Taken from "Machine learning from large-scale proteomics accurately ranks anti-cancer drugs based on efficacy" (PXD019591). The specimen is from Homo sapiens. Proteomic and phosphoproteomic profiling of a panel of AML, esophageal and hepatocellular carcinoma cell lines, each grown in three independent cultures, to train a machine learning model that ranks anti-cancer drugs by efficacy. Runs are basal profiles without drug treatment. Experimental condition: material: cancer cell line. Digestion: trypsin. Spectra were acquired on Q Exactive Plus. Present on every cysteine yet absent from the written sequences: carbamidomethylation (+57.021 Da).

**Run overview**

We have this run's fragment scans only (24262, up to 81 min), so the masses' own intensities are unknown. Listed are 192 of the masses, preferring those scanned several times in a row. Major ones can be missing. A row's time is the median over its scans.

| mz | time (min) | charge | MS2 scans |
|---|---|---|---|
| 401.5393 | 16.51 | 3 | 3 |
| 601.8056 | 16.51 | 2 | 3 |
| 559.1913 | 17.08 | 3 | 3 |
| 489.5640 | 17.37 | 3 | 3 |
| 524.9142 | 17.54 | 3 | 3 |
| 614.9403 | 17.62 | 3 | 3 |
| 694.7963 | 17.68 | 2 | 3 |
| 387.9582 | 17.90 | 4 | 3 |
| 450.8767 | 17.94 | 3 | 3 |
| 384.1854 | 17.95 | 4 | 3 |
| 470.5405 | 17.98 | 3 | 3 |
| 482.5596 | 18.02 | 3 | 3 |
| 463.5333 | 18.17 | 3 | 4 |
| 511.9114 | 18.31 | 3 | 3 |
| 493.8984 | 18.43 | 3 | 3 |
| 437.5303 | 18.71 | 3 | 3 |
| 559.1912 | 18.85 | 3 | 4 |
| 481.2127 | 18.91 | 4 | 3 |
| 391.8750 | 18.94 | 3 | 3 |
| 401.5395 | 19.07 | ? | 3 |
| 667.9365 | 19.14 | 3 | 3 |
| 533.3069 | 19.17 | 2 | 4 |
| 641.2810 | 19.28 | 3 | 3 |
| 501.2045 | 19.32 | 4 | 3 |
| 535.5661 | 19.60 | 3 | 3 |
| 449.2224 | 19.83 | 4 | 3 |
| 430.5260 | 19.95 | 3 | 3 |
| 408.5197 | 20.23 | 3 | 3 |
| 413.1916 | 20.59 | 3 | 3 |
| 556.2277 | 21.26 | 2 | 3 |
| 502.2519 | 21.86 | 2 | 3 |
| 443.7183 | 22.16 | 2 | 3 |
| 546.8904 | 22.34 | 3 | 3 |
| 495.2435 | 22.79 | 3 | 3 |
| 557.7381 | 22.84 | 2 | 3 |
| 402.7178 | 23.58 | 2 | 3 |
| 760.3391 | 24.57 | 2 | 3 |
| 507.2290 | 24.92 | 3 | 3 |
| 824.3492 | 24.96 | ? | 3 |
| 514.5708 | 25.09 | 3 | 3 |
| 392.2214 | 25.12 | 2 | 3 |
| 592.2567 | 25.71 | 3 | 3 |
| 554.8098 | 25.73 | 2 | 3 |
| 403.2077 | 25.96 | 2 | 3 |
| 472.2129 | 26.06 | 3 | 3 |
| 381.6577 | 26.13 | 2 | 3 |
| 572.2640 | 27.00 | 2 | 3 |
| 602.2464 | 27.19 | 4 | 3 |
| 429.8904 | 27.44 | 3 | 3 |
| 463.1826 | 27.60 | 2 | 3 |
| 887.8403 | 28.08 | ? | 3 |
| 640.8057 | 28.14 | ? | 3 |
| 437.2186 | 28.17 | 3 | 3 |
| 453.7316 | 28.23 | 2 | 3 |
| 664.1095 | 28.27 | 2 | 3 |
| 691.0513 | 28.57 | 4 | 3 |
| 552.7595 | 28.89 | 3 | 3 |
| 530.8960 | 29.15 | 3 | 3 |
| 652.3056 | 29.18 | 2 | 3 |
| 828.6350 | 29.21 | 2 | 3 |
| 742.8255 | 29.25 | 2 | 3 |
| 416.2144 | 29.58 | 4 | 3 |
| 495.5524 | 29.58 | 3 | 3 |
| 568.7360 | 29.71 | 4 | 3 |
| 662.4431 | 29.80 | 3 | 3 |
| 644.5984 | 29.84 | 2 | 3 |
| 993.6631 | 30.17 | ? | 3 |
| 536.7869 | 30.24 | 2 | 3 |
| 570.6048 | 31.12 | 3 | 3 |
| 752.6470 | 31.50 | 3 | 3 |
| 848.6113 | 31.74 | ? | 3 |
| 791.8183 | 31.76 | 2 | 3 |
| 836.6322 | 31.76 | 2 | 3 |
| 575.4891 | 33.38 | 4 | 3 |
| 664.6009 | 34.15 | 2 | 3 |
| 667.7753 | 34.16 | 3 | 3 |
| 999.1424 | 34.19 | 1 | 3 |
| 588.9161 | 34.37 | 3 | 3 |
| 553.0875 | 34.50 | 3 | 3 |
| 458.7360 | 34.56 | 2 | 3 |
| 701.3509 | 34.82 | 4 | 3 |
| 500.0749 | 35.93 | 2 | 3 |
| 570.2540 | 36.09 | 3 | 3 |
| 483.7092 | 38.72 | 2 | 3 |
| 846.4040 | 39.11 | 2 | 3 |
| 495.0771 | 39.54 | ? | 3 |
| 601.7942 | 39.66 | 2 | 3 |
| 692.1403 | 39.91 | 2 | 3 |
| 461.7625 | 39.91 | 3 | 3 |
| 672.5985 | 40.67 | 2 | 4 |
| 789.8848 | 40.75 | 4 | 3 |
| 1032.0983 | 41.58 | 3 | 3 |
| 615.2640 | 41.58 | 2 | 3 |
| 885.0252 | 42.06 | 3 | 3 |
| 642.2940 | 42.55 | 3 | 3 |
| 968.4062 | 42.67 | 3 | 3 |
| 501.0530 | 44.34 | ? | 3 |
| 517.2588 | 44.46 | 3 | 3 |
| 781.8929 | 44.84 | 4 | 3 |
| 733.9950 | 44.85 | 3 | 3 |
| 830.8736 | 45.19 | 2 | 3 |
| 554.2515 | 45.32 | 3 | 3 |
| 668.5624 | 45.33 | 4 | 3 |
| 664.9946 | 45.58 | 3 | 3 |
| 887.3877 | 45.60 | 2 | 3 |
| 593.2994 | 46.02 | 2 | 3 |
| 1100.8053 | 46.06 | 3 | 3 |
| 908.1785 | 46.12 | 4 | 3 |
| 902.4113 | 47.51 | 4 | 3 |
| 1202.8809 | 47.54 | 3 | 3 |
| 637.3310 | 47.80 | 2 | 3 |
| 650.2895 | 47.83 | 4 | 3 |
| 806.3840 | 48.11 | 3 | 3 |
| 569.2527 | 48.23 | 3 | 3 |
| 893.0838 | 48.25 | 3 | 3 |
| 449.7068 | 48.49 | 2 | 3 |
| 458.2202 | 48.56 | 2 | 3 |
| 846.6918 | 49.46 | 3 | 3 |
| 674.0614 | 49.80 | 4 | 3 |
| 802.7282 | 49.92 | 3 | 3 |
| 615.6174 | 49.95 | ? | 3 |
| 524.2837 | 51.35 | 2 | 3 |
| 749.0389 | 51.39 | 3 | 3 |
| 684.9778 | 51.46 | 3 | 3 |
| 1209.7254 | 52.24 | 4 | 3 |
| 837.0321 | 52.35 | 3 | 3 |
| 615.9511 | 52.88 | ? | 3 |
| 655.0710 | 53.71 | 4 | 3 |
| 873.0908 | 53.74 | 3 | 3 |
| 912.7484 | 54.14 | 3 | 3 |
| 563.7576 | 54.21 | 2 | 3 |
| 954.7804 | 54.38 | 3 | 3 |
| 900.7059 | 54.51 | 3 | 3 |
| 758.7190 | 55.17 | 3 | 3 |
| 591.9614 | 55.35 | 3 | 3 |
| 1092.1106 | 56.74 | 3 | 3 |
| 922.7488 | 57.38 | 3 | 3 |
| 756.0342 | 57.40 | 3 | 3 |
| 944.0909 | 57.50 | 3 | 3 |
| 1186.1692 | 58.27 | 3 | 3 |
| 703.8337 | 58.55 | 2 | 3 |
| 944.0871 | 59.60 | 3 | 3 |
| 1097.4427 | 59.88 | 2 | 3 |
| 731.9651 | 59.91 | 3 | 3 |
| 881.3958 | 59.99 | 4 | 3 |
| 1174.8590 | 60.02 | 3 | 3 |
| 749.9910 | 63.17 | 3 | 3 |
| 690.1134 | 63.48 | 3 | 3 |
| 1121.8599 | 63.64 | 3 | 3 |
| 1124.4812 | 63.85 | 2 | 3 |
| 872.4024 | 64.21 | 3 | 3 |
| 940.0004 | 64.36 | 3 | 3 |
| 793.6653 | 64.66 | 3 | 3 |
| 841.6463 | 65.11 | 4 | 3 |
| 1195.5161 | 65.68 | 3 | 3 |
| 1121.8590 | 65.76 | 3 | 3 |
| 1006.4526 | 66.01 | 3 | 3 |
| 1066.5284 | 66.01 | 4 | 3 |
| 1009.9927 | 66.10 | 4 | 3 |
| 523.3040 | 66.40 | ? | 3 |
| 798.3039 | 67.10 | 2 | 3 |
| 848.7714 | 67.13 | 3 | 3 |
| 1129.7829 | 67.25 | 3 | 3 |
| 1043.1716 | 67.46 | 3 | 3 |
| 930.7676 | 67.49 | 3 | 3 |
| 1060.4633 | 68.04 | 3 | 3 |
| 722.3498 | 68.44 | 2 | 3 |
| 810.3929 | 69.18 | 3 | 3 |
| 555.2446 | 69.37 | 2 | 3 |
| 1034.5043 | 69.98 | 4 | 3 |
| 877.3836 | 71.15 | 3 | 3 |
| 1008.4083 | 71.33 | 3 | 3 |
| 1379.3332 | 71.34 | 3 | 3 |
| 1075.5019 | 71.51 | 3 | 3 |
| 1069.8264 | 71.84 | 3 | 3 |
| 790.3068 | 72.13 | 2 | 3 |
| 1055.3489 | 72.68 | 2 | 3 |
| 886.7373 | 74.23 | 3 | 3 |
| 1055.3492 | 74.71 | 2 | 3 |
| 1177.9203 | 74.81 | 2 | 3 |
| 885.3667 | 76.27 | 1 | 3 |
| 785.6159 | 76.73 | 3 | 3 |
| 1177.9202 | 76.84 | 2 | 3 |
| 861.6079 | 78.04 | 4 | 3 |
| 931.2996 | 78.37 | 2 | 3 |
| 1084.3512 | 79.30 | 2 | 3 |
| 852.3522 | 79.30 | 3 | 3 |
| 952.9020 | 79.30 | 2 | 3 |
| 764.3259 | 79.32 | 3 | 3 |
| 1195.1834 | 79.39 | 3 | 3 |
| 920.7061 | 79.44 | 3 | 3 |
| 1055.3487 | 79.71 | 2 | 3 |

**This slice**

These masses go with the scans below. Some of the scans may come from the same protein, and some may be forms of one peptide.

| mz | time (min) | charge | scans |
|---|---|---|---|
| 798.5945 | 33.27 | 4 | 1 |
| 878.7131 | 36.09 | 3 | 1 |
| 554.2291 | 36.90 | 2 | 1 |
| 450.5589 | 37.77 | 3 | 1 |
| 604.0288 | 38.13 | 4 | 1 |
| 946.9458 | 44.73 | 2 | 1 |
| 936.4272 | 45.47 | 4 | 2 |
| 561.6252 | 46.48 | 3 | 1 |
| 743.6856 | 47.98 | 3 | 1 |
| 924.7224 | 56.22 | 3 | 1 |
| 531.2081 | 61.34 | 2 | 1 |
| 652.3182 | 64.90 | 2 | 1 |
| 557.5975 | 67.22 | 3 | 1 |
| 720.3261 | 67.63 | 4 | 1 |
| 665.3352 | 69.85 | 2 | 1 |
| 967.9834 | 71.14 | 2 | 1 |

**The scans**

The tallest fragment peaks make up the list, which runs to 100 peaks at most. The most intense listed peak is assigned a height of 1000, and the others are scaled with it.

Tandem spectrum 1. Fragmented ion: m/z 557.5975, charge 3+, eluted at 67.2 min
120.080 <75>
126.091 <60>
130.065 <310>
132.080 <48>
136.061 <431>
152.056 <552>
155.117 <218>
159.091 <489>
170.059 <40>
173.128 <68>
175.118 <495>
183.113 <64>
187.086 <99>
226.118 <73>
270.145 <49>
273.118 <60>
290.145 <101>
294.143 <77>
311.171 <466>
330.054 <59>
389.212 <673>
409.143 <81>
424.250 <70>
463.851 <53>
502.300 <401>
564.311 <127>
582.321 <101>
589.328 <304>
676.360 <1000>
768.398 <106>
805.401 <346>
Leading candidate: S[+79.9663]LQLSAWESSIVDR
Reliability: almost certain, 98%
Protein: MAP7 domain-containing protein 1 (MAP7D1, Q3KQU3)
Assigned peaks:
y6 676.360
y3 389.212
y1 175.118
W immonium 159.091
b3-H3PO4 311.171
y4 502.300
y7 805.401
y5 589.328
b7-H3PO4 768.398
y2 290.145
b6-H3PO4 582.321
b3 409.143
b4-H3PO4 424.250
b2-H3PO4 183.113
y2-NH3 273.118

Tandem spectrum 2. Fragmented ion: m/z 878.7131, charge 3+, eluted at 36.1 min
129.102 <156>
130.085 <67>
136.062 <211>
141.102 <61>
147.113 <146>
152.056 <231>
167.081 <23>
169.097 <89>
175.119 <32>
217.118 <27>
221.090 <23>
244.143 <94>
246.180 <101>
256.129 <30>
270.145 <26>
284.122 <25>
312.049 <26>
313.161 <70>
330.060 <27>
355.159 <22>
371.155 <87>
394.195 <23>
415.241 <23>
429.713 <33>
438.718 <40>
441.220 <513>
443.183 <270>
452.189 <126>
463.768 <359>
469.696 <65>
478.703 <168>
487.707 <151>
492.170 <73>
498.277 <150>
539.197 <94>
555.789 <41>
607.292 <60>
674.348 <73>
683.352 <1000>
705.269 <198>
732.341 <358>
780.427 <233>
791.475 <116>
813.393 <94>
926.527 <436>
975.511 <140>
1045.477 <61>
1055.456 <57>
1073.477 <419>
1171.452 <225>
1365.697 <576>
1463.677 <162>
Leading candidate: RSS[+79.9663]QPS[+79.9663]PTAVPASDS[+79.9663]PPTKQEVK
Reliability: more likely than not, 65%
Next best: RS[+79.9663]SQPS[+79.9663]PTAVPASDS[+79.9663]PPTKQEVK (less likely, 25%)
Protein: MAP7 domain-containing protein 1 (MAP7D1, Q3KQU3)
Assigned peaks for the leading candidate:
y13-H3PO4 2+ 683.352
y13-H3PO4 1365.697
b4-H3PO4 441.220
y8 926.527
b10-H3PO4 1073.477
y8 2+ 463.768
y13 2+ 732.341
b10 1171.452
b6-H3PO4 705.269
y13 1463.677
y1-H2O 129.102
b9-H3PO4 2+ 487.707
y9-H3PO4 2+ 498.277
y1 147.113
b8-H3PO4 2+ 452.189
y2 246.180
b4 539.197
internal PA 169.097
internal PASD 371.155
b8-H2O 2+ 492.170
b3-H3PO4 313.161
y1-NH3 130.085
internal PA-CO 141.102
y10-H3PO4 2+ 555.789
internal PAS 256.129
internal PTA 270.145
y7 2+ 415.241

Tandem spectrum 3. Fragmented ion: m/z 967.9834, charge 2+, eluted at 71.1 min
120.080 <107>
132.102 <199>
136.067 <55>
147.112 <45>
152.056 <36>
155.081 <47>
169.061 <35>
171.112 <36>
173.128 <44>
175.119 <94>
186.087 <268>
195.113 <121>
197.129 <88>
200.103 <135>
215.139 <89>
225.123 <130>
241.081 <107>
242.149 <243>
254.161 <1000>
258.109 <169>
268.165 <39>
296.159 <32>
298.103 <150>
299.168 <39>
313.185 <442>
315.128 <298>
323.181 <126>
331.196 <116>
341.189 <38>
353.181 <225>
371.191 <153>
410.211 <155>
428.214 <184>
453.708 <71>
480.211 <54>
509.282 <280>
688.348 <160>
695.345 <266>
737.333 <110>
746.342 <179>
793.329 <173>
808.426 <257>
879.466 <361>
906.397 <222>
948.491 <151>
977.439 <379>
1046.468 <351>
Leading candidate: RPSS[+79.9663]VGELASLGQELQAI
Reliability: about even, 60%
Next best: RPS[+79.9663]SVGELASLGQELQAI (less likely, 35%)
Protein: WD repeat-containing protein 62 (WDR62, O43379)
Assigned peaks for the leading candidate:
b2 254.161
y3-H2O 313.185
b9 977.439
b9-H3PO4 879.466
b10-H2O 1046.468
internal GQE 315.128
b5-H3PO4 509.282
internal GQ 186.087
b7-H3PO4 695.345
b8-H3PO4 808.426
internal LQ 242.149
internal QEL-H2O 353.181
b8 906.397
y1 132.102
internal LGQE 428.214
b14 2+ 746.342
b7 793.329
internal QE 258.109
b4-H3PO4 410.211
internal QEL 371.191
internal QA 200.103
b3-H2O 323.181
y3 331.196
b14-H2O 2+ 737.333
internal LGQ 299.168
b3 341.189
internal LG 171.112

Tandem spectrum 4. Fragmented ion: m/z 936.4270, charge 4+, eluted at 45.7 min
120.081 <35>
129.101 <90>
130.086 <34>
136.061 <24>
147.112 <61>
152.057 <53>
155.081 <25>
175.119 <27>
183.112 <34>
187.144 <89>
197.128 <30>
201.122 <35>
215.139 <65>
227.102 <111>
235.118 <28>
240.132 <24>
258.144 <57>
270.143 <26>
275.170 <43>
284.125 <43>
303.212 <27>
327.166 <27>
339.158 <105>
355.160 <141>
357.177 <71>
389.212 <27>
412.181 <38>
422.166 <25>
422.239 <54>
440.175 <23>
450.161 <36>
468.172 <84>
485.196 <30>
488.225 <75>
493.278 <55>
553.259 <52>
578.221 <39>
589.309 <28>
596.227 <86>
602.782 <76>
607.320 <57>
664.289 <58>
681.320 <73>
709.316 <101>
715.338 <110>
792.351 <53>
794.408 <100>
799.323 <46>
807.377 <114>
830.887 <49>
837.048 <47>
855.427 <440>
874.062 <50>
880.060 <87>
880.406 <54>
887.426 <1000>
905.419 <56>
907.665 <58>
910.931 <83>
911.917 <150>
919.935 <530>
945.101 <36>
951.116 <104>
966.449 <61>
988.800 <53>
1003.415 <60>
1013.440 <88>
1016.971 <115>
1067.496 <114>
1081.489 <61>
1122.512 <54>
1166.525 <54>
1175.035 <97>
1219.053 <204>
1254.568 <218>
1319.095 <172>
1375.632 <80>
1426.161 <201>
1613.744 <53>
Leading candidate: LSS[+79.9663]GPEQITLEASSTEGHPGAPSPQHTDQTEAFQK
Reliability: more likely than not, 80%
Next best: LS[+79.9663]SGPEQITLEASSTEGHPGAPSPQHTDQTEAFQK (less likely, 20%)
Protein: Pyridoxal-dependent decarboxylase domain-containing protein 1 (PDXDC1, Q6P996)
Assigned peaks for the leading candidate:
y17 2+ 919.935
y24 2+ 1254.568
y23 2+ 1219.053
y27 2+ 1426.161
y25 2+ 1319.095
p-H3PO4 4+ 911.917
internal PEQ 355.160
y19 2+ 1016.971
y9 1067.496
y14 2+ 807.377
internal PE 227.102
y12 2+ 715.338
y27 3+ 951.116
b8-H3PO4 794.408
y1-H2O 129.101
internal IT-CO 187.144
y17-H2O 2+ 910.931
y26 2+ 1375.632
y10 2+ 602.782
b7-H3PO4 681.320
internal IT 215.139
y20 2+ 1081.489
y8 966.449
y1 147.112
y2-NH3 258.144
y4 493.278
y3 422.239
y22-H2O 2+ 1166.525
y14 1613.744
y28 3+ 988.800
b6-H3PO4 553.259
y2 275.170
internal GPE 284.125
internal GPEQ 412.181
b2 201.122
F immonium 120.081
b2-H2O 183.112
y1-NH3 130.086
internal IT-H2O 197.128
internal HP 235.118
b4-H3PO4 327.166
b3-H3PO4 270.143
internal GP 155.081

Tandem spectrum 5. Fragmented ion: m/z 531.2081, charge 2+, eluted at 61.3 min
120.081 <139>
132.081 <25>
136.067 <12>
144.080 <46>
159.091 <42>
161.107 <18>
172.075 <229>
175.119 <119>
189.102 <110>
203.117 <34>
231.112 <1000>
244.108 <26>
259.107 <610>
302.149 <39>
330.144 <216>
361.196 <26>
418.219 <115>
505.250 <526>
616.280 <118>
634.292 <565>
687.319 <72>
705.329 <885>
Leading candidate: [+42.0106]-S[+79.9663]FAESGWR
Reliability: almost certain, 99%
Protein: ADP-ribosylation factor-like protein 6-interacting protein 6 (ARL6IP6, Q8N6S5)
Assigned peaks:
y6 705.329
b2-H3PO4 259.107
y5 634.292
y4 505.250
b3-H3PO4 330.144
F immonium 120.081
y1 175.119
y5-H2O 616.280
y3 418.219
y6-H2O 687.319
W immonium 159.091
y2 361.196
internal GW 244.108

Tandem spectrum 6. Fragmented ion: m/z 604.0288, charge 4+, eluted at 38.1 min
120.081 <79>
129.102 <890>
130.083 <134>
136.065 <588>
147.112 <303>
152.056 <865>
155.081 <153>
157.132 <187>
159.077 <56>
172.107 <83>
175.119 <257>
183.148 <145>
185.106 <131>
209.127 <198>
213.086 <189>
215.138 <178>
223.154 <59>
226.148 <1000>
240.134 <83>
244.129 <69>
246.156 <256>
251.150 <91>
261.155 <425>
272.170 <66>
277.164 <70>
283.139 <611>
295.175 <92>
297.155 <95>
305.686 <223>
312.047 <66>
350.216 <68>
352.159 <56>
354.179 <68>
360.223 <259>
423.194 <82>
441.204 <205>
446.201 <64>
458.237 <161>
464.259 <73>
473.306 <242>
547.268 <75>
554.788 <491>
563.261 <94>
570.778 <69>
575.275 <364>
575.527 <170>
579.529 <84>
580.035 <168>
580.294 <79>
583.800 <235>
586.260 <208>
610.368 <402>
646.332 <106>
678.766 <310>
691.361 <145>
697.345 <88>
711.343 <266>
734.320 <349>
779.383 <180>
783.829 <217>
Leading candidate: KPS[+79.9663]GLNGEASKS[+79.9663]QEMVHLVNK
Reliability: highly likely, 90%
Next best: KPS[+79.9663]GLNGEAS[+79.9663]KSQEMVHLVNK (less likely, 10%)
Protein: CD44 antigen (CD44, P16070)
Assigned peaks for the leading candidate:
y1-H2O 129.102
y2 261.155
y5 610.368
b7 734.320
y1 147.112
y3 360.223
y4 473.306
y10-H3PO4 2+ 583.800
y5 2+ 305.686
b2-NH3 209.127
y12-H3PO4 2+ 691.361
b5 563.261
b3-H3PO4 295.175
p-H3PO4 4+ 579.529
internal HLVN 464.259
y2-NH3 244.129
internal VHL 350.216

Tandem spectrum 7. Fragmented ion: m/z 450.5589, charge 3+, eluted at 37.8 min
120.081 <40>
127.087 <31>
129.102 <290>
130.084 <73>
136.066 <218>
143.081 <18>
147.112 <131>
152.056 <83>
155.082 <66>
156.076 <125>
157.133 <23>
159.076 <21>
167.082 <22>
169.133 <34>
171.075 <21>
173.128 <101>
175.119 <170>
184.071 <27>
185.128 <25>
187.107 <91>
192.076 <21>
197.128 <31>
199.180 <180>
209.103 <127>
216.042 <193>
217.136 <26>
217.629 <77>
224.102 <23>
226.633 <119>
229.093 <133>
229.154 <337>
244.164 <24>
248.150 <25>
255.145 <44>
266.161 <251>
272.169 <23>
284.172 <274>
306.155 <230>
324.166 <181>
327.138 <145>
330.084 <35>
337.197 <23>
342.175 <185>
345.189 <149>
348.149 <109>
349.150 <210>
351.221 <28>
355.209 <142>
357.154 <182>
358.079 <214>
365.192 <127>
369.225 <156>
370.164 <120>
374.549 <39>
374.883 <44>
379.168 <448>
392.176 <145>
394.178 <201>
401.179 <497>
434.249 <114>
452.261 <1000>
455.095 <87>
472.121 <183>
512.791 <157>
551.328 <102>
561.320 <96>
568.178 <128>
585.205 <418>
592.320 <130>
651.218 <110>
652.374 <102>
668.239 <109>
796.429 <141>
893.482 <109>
Leading candidate: INNY[+79.9663]LTVPAHK
Reliability: almost certain, 99%
Protein: Sodium/hydrogen exchanger 1 (SLC9A1, P19634)
Assigned peaks:
y4 452.261
b4 585.205
y1-H2O 129.102
y2 284.172
y2-H2O 266.161
internal PAH 306.155
Y(ph) immonium 216.042
b3 342.175
internal NNY[+79.9663] 472.121
b3-H2O 324.166
y3 355.209
y1 147.112
b4-NH3 568.178
y4 2+ 226.633
y4-H2O 434.249
y5 551.328
y6 652.374
y1-NH3 130.084
y3-H2O 337.197

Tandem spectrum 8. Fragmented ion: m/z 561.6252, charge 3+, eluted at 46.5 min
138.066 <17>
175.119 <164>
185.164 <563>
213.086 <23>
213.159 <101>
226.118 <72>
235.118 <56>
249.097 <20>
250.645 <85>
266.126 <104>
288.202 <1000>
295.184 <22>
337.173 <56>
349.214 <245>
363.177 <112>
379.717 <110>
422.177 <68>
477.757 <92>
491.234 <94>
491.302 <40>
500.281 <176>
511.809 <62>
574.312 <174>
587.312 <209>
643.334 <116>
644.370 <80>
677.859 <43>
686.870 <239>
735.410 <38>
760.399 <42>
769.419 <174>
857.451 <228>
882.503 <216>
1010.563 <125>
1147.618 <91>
Leading candidate: VIPQHQLS[+79.9663]ISPDIR
Reliability: highly likely, 95%
Protein: Adenylate cyclase type 9 (ADCY9, O60503)
Assigned peaks:
y2 288.202
a2 185.164
y12-H3PO4 2+ 686.870
y8-H3PO4 882.503
y5 587.312
y4 500.281
y10-H3PO4 2+ 574.312
y7-H3PO4 769.419
y1 175.119
y9-H3PO4 1010.563
internal PQH 363.177
internal QH 266.126
b2 213.159
internal PQHQ 491.234
y10-H3PO4 1147.618
y4 2+ 250.645
internal PQ 226.118
internal PD 213.086

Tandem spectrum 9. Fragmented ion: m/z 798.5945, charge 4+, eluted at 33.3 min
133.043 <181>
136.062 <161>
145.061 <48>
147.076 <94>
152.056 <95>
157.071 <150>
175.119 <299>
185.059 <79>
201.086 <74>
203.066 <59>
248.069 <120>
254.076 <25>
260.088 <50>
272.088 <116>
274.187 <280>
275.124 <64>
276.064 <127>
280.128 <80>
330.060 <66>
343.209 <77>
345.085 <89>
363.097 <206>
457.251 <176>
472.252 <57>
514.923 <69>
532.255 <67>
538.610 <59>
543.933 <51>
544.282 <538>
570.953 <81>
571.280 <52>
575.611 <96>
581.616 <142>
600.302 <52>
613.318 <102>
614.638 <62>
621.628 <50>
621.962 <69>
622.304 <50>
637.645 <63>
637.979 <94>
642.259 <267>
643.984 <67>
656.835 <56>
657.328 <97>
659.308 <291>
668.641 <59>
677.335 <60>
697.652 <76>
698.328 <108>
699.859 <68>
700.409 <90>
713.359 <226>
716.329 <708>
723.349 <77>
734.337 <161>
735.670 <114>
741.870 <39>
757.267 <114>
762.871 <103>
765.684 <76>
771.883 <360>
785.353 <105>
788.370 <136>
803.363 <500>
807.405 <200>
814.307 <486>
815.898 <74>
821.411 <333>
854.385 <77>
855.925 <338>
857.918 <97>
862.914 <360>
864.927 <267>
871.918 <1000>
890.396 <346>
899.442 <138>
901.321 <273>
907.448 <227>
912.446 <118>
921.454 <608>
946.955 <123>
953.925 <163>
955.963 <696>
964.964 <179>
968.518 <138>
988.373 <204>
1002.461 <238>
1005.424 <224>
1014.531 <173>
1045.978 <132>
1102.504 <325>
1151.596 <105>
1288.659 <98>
Leading candidate: [+42.0106]-ASPPHQQLLHHHSTEVSCDSSGDSNS[+79.9663]VR
Reliability: almost certain, 98%
Protein: Adenylate cyclase type 9 (ADCY9, O60503)
Assigned peaks:
b15 2+ 871.918
y7-H3PO4 716.329
b17-H2O 2+ 955.963
b16 2+ 921.454
y5-H3PO4 544.282
y8-H3PO4 803.363
y7 814.307
b15-H2O 2+ 862.914
y9-H3PO4 890.396
b19 2+ 1102.504
y1 175.119
y6-H3PO4 659.308
y2 274.187
y5 642.259
b12 2+ 713.359
y10-H3PO4 1005.424
internal SCD 363.097
y9 988.373
b14 2+ 807.405
C(cam) immonium 133.043
b17 2+ 964.964
y4-H3PO4 457.251
b9 1014.531
b15 3+ 581.616
b7 788.370
internal CD 276.064
internal SC 248.069
b16-H2O 2+ 912.446
b10 1151.596
b11 1288.659
internal SCD-H2O 345.085
b3-H2O 280.128
y3-H3PO4 343.209
b2 201.086
b5 532.255
internal HH 275.124
b16 3+ 614.638
b14 3+ 538.610
internal DS 203.066
internal SGD 260.088
internal SG 145.061

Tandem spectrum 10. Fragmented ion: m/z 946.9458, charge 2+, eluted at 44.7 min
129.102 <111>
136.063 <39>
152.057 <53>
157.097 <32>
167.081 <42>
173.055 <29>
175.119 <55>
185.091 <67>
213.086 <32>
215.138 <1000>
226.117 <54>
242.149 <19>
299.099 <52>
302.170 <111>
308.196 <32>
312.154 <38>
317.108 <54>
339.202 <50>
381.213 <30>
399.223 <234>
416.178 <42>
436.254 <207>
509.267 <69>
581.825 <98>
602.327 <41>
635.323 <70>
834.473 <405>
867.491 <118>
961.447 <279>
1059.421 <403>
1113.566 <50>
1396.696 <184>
Leading candidate: LQQQHS[+79.9663]EQPPLQPSPV
Reliability: highly likely, 90%
Protein: Torsin-1A-interacting protein 1 (TOR1AIP1, Q5JTV8)
Assigned peaks:
y2 215.138
y8 834.473
b8 1059.421
b8-H3PO4 961.447
y4 399.223
internal QPPL 436.254
b12-H3PO4 1396.696
y3 302.170
b5 635.323
y5-H2O 509.267
internal PS 185.091
internal QP 226.117
internal PLQ 339.202
internal PS-H2O 167.081
internal PS-CO 157.097
internal PPL 308.196
y4-H2O 381.213
b2 242.149

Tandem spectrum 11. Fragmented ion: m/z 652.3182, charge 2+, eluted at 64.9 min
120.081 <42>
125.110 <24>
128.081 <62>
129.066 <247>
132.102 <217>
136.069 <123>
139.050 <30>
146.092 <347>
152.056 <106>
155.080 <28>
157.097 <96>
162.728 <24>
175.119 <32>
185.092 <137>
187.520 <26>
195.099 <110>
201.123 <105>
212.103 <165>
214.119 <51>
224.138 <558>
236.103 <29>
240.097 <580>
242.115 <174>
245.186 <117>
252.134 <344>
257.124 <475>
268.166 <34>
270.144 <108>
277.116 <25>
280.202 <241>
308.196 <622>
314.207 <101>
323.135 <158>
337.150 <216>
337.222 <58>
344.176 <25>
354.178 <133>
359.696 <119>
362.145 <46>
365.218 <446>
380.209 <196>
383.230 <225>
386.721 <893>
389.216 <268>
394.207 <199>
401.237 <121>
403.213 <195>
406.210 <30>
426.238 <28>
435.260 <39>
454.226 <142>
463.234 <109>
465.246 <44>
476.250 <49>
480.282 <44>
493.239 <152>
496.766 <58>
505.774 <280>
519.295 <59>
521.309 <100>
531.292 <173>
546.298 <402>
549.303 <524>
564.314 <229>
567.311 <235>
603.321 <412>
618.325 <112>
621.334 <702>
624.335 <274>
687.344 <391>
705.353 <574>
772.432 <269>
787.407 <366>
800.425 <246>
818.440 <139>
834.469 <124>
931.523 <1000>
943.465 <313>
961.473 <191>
Leading candidate: QQPPLGPSSS[+79.9663]LL
Reliability: more likely than not, 70%
Next best: QQPPLGPSS[+79.9663]SLL (less likely, 30%)
Protein: TBC1 domain family member 10B (TBC1D10B, Q4KMP7)
Assigned peaks for the leading candidate:
b6 621.334
internal PPL 308.196
b2-NH3 240.097
internal PPLGPS 549.303
b2 257.124
internal PPLG 365.218
b5-H2O 546.298
b8-H2O 787.407
b5 564.314
y1 132.102
b3-NH3 337.150
b10-H3PO4 961.473
internal GPS 242.115
b3 354.178
y4-H3PO4 401.237
y2 245.186
y3-H3PO4 314.207
internal PLG 268.166

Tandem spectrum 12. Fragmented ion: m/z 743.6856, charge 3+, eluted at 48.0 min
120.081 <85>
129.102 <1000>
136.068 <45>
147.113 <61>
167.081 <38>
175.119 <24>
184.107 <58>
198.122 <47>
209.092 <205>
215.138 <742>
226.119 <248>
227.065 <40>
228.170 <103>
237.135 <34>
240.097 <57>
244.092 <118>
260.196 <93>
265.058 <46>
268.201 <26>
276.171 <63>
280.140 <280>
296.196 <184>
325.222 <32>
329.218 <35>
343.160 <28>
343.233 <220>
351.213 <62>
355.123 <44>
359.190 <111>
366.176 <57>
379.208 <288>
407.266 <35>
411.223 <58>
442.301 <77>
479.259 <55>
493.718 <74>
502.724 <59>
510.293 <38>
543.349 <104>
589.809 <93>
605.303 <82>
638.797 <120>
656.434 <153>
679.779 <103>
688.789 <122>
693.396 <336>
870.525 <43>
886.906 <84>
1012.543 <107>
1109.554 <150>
Leading candidate: AAHVPENS[+79.9663]DTEQDVLTVKPV
Reliability: about even, 60%
Next best: AAHVPENSDT[+79.9663]EQDVLTVKPV (about even, 40%)
Protein: Zinc finger protein 106 (ZNF106, Q9H2Y7)
Assigned peaks for the leading candidate:
y2 215.138
b4 379.208
b3 280.140
y3 343.233
y6 656.434
b13-H3PO4 2+ 688.789
y5 543.349
b6 605.303
y4 442.301
a4 351.213
b10-H3PO4 2+ 502.724
y8 870.525
internal TVK 329.218
y3-H2O 325.222
internal QDV 343.160

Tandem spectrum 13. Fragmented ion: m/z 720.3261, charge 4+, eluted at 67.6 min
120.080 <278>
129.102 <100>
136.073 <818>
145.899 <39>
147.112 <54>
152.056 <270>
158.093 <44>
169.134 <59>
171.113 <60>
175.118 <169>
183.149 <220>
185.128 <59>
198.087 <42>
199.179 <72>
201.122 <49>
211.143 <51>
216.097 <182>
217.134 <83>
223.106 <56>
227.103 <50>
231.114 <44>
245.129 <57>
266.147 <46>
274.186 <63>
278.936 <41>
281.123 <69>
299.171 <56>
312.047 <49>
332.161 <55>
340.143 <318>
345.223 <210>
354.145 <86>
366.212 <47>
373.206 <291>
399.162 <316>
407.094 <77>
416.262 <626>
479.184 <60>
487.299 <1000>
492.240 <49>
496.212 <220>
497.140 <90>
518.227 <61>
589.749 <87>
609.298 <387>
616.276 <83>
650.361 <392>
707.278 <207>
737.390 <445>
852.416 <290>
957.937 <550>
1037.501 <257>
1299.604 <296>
Leading candidate: SQS[+79.9663]NPILGSPFFSHFDGQDSYAAAVR
Reliability: more likely than not, 80%
Next best: S[+79.9663]QSNPILGSPFFSHFDGQDSYAAAVR (less likely, 20%)
Protein: Mitogen-activated protein kinase kinase kinase 20 (MAP3K20, Q9NYL2)
Assigned peaks for the leading candidate:
y5 487.299
Y immonium 136.073
y4 416.262
y17 2+ 957.937
y7 737.390
y6 650.361
b6-H3PO4 609.298
b4-H3PO4 399.162
y12 1299.604
y8 852.416
F immonium 120.080
y10 1037.501
internal PI-CO 183.149
b5-H3PO4 496.212
y3 345.223
b6 707.278
b2 216.097
y1 175.118
b4 497.140
internal PF-CO 217.134
y2 274.186
internal LG 171.113
internal PF 245.129
internal SPF 332.161
internal PI 211.143
y1-NH3 158.093
b2-H2O 198.087

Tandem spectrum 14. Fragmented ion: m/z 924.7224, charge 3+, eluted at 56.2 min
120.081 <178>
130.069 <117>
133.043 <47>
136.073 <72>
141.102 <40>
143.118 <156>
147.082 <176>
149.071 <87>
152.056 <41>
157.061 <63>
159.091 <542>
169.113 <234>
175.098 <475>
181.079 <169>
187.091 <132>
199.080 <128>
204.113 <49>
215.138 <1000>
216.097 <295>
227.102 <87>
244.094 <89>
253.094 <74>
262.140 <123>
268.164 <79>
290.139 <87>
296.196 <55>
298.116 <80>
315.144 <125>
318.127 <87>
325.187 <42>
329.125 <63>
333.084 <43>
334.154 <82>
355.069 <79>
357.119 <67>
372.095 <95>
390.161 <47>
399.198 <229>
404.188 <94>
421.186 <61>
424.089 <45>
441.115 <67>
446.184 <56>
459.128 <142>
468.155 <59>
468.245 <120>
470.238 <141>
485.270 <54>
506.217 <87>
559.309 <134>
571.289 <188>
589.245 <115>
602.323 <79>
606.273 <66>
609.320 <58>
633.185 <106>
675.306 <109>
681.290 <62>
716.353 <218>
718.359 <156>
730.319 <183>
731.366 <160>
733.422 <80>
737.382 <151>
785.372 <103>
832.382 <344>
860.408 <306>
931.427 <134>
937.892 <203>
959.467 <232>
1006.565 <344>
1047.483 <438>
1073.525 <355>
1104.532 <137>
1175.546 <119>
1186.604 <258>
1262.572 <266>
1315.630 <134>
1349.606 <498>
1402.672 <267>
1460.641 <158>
Leading candidate: SSSQY[+79.9663]IESFWQSSQSQNFTAHDK
Reliability: about even, 55%
Next best: SSSQYIES[+79.9663]FWQSSQSQNFTAHDK (less likely, 15%); SS[+79.9663]SQYIESFWQSSQSQNFTAHDK (less likely, 10%); S[+79.9663]SSQYIESFWQSSQSQNFTAHDK (less likely, 10%)
Protein: Torsin-1A-interacting protein 1 (TOR1AIP1, Q5JTV8)
Assigned peaks for the leading candidate:
W immonium 159.091
y12 1349.606
y9 1047.483
y11 1262.572
y3 399.198
y5 571.289
F immonium 120.081
y13-NH3 1460.641
y6 718.359
internal SQY[+79.9663] 459.128
y4 470.238
y2 262.140
y10 1175.546
y12 2+ 675.306
b5 633.185
b3-H2O 244.094
Y immonium 136.073
internal SQY[+79.9663]-H2O 441.115
b2-H2O 157.061
internal SFW 421.186
b4 390.161

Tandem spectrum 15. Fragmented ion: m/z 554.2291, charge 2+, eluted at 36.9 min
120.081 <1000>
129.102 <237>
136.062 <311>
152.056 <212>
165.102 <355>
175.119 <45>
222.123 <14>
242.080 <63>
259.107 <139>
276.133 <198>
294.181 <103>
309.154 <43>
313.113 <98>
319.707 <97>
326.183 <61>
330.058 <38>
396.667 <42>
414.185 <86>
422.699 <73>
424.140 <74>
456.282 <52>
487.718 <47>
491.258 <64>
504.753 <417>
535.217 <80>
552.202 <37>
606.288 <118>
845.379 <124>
Leading candidate: no peptide assigned

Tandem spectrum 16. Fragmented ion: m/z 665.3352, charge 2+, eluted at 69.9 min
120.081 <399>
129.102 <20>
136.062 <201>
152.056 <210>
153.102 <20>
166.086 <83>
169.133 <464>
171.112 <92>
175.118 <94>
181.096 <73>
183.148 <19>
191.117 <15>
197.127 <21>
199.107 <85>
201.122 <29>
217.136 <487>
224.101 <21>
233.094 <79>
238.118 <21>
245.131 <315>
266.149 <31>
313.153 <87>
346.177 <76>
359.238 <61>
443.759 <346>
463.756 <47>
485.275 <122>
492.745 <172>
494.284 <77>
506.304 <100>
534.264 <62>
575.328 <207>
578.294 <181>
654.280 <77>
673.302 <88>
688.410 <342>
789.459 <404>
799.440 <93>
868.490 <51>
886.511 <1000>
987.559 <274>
Leading candidate: LMTPTLS[+79.9663]FLAR
Reliability: almost certain, 99%
Protein: MAP7 domain-containing protein 1 (MAP7D1, Q3KQU3)
Assigned peaks:
y8-H3PO4 886.511
a2 217.136
y7-H3PO4 789.459
F immonium 120.081
y8-H3PO4 2+ 443.759
y6-H3PO4 688.410
b2 245.131
y9-H3PO4 987.559
y5-H3PO4 575.328
y8 2+ 492.745
y4 506.304
y1 175.118
internal TP-CO 171.112
y5 673.302
internal TP 199.107
internal MT 233.094
y9-H3PO4 2+ 494.284
b3 346.177
internal TP-H2O 181.096
y9-H2O 2+ 534.264
y3 359.238

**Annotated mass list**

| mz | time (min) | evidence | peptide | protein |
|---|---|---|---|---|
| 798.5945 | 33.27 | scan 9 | [+42.0106]-ASPPHQQLLHHHSTEVSCDSSGDSNS[+79.9663]VR | ADCY9 |
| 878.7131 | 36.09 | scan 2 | RSS[+79.9663]QPS[+79.9663]PTAVPASDS[+79.9663]PPTKQEVK (site uncertain) | MAP7D1 |
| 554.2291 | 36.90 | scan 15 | unassigned | - |
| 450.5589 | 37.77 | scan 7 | INNY[+79.9663]LTVPAHK | SLC9A1 |
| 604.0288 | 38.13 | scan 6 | KPS[+79.9663]GLNGEASKS[+79.9663]QEMVHLVNK (site uncertain) | CD44 |
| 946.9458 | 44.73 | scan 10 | LQQQHS[+79.9663]EQPPLQPSPV | TOR1AIP1 |
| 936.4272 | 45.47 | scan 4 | LSS[+79.9663]GPEQITLEASSTEGHPGAPSPQHTDQTEAFQK (site uncertain) | PDXDC1 |
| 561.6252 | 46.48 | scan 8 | VIPQHQLS[+79.9663]ISPDIR | ADCY9 |
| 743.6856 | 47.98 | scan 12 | AAHVPENS[+79.9663]DTEQDVLTVKPV (site uncertain) | ZNF106 |
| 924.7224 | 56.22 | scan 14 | SSSQY[+79.9663]IESFWQSSQSQNFTAHDK (site uncertain) | TOR1AIP1 |
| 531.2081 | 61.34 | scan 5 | [+42.0106]-S[+79.9663]FAESGWR | ARL6IP6 |
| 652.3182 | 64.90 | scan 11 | QQPPLGPSSS[+79.9663]LL (site uncertain) | TBC1D10B |
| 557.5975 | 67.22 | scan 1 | S[+79.9663]LQLSAWESSIVDR | MAP7D1 |
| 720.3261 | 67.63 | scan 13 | SQS[+79.9663]NPILGSPFFSHFDGQDSYAAAVR (site uncertain) | MAP3K20 |
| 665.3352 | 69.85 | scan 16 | LMTPTLS[+79.9663]FLAR | MAP7D1 |
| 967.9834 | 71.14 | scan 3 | RPSS[+79.9663]VGELASLGQELQAI (site uncertain) | WDR62 |

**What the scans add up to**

- Scans 1, 2 and 16: 3 peptides of MAP7 domain-containing protein 1 (MAP7D1, Q3KQU3). These scans cover residues 111-133 and 286-310 of its 841 residues.
- Scans 8 and 9: 2 peptides of Adenylate cyclase type 9 (ADCY9, O60503). These scans cover residues 2-29 and 1250-1263 of its 1353 residues.
- Scans 10 and 14: 2 peptides of Torsin-1A-interacting protein 1 (TOR1AIP1, Q5JTV8). These scans cover residues 130-145 and 252-274 of its 583 residues.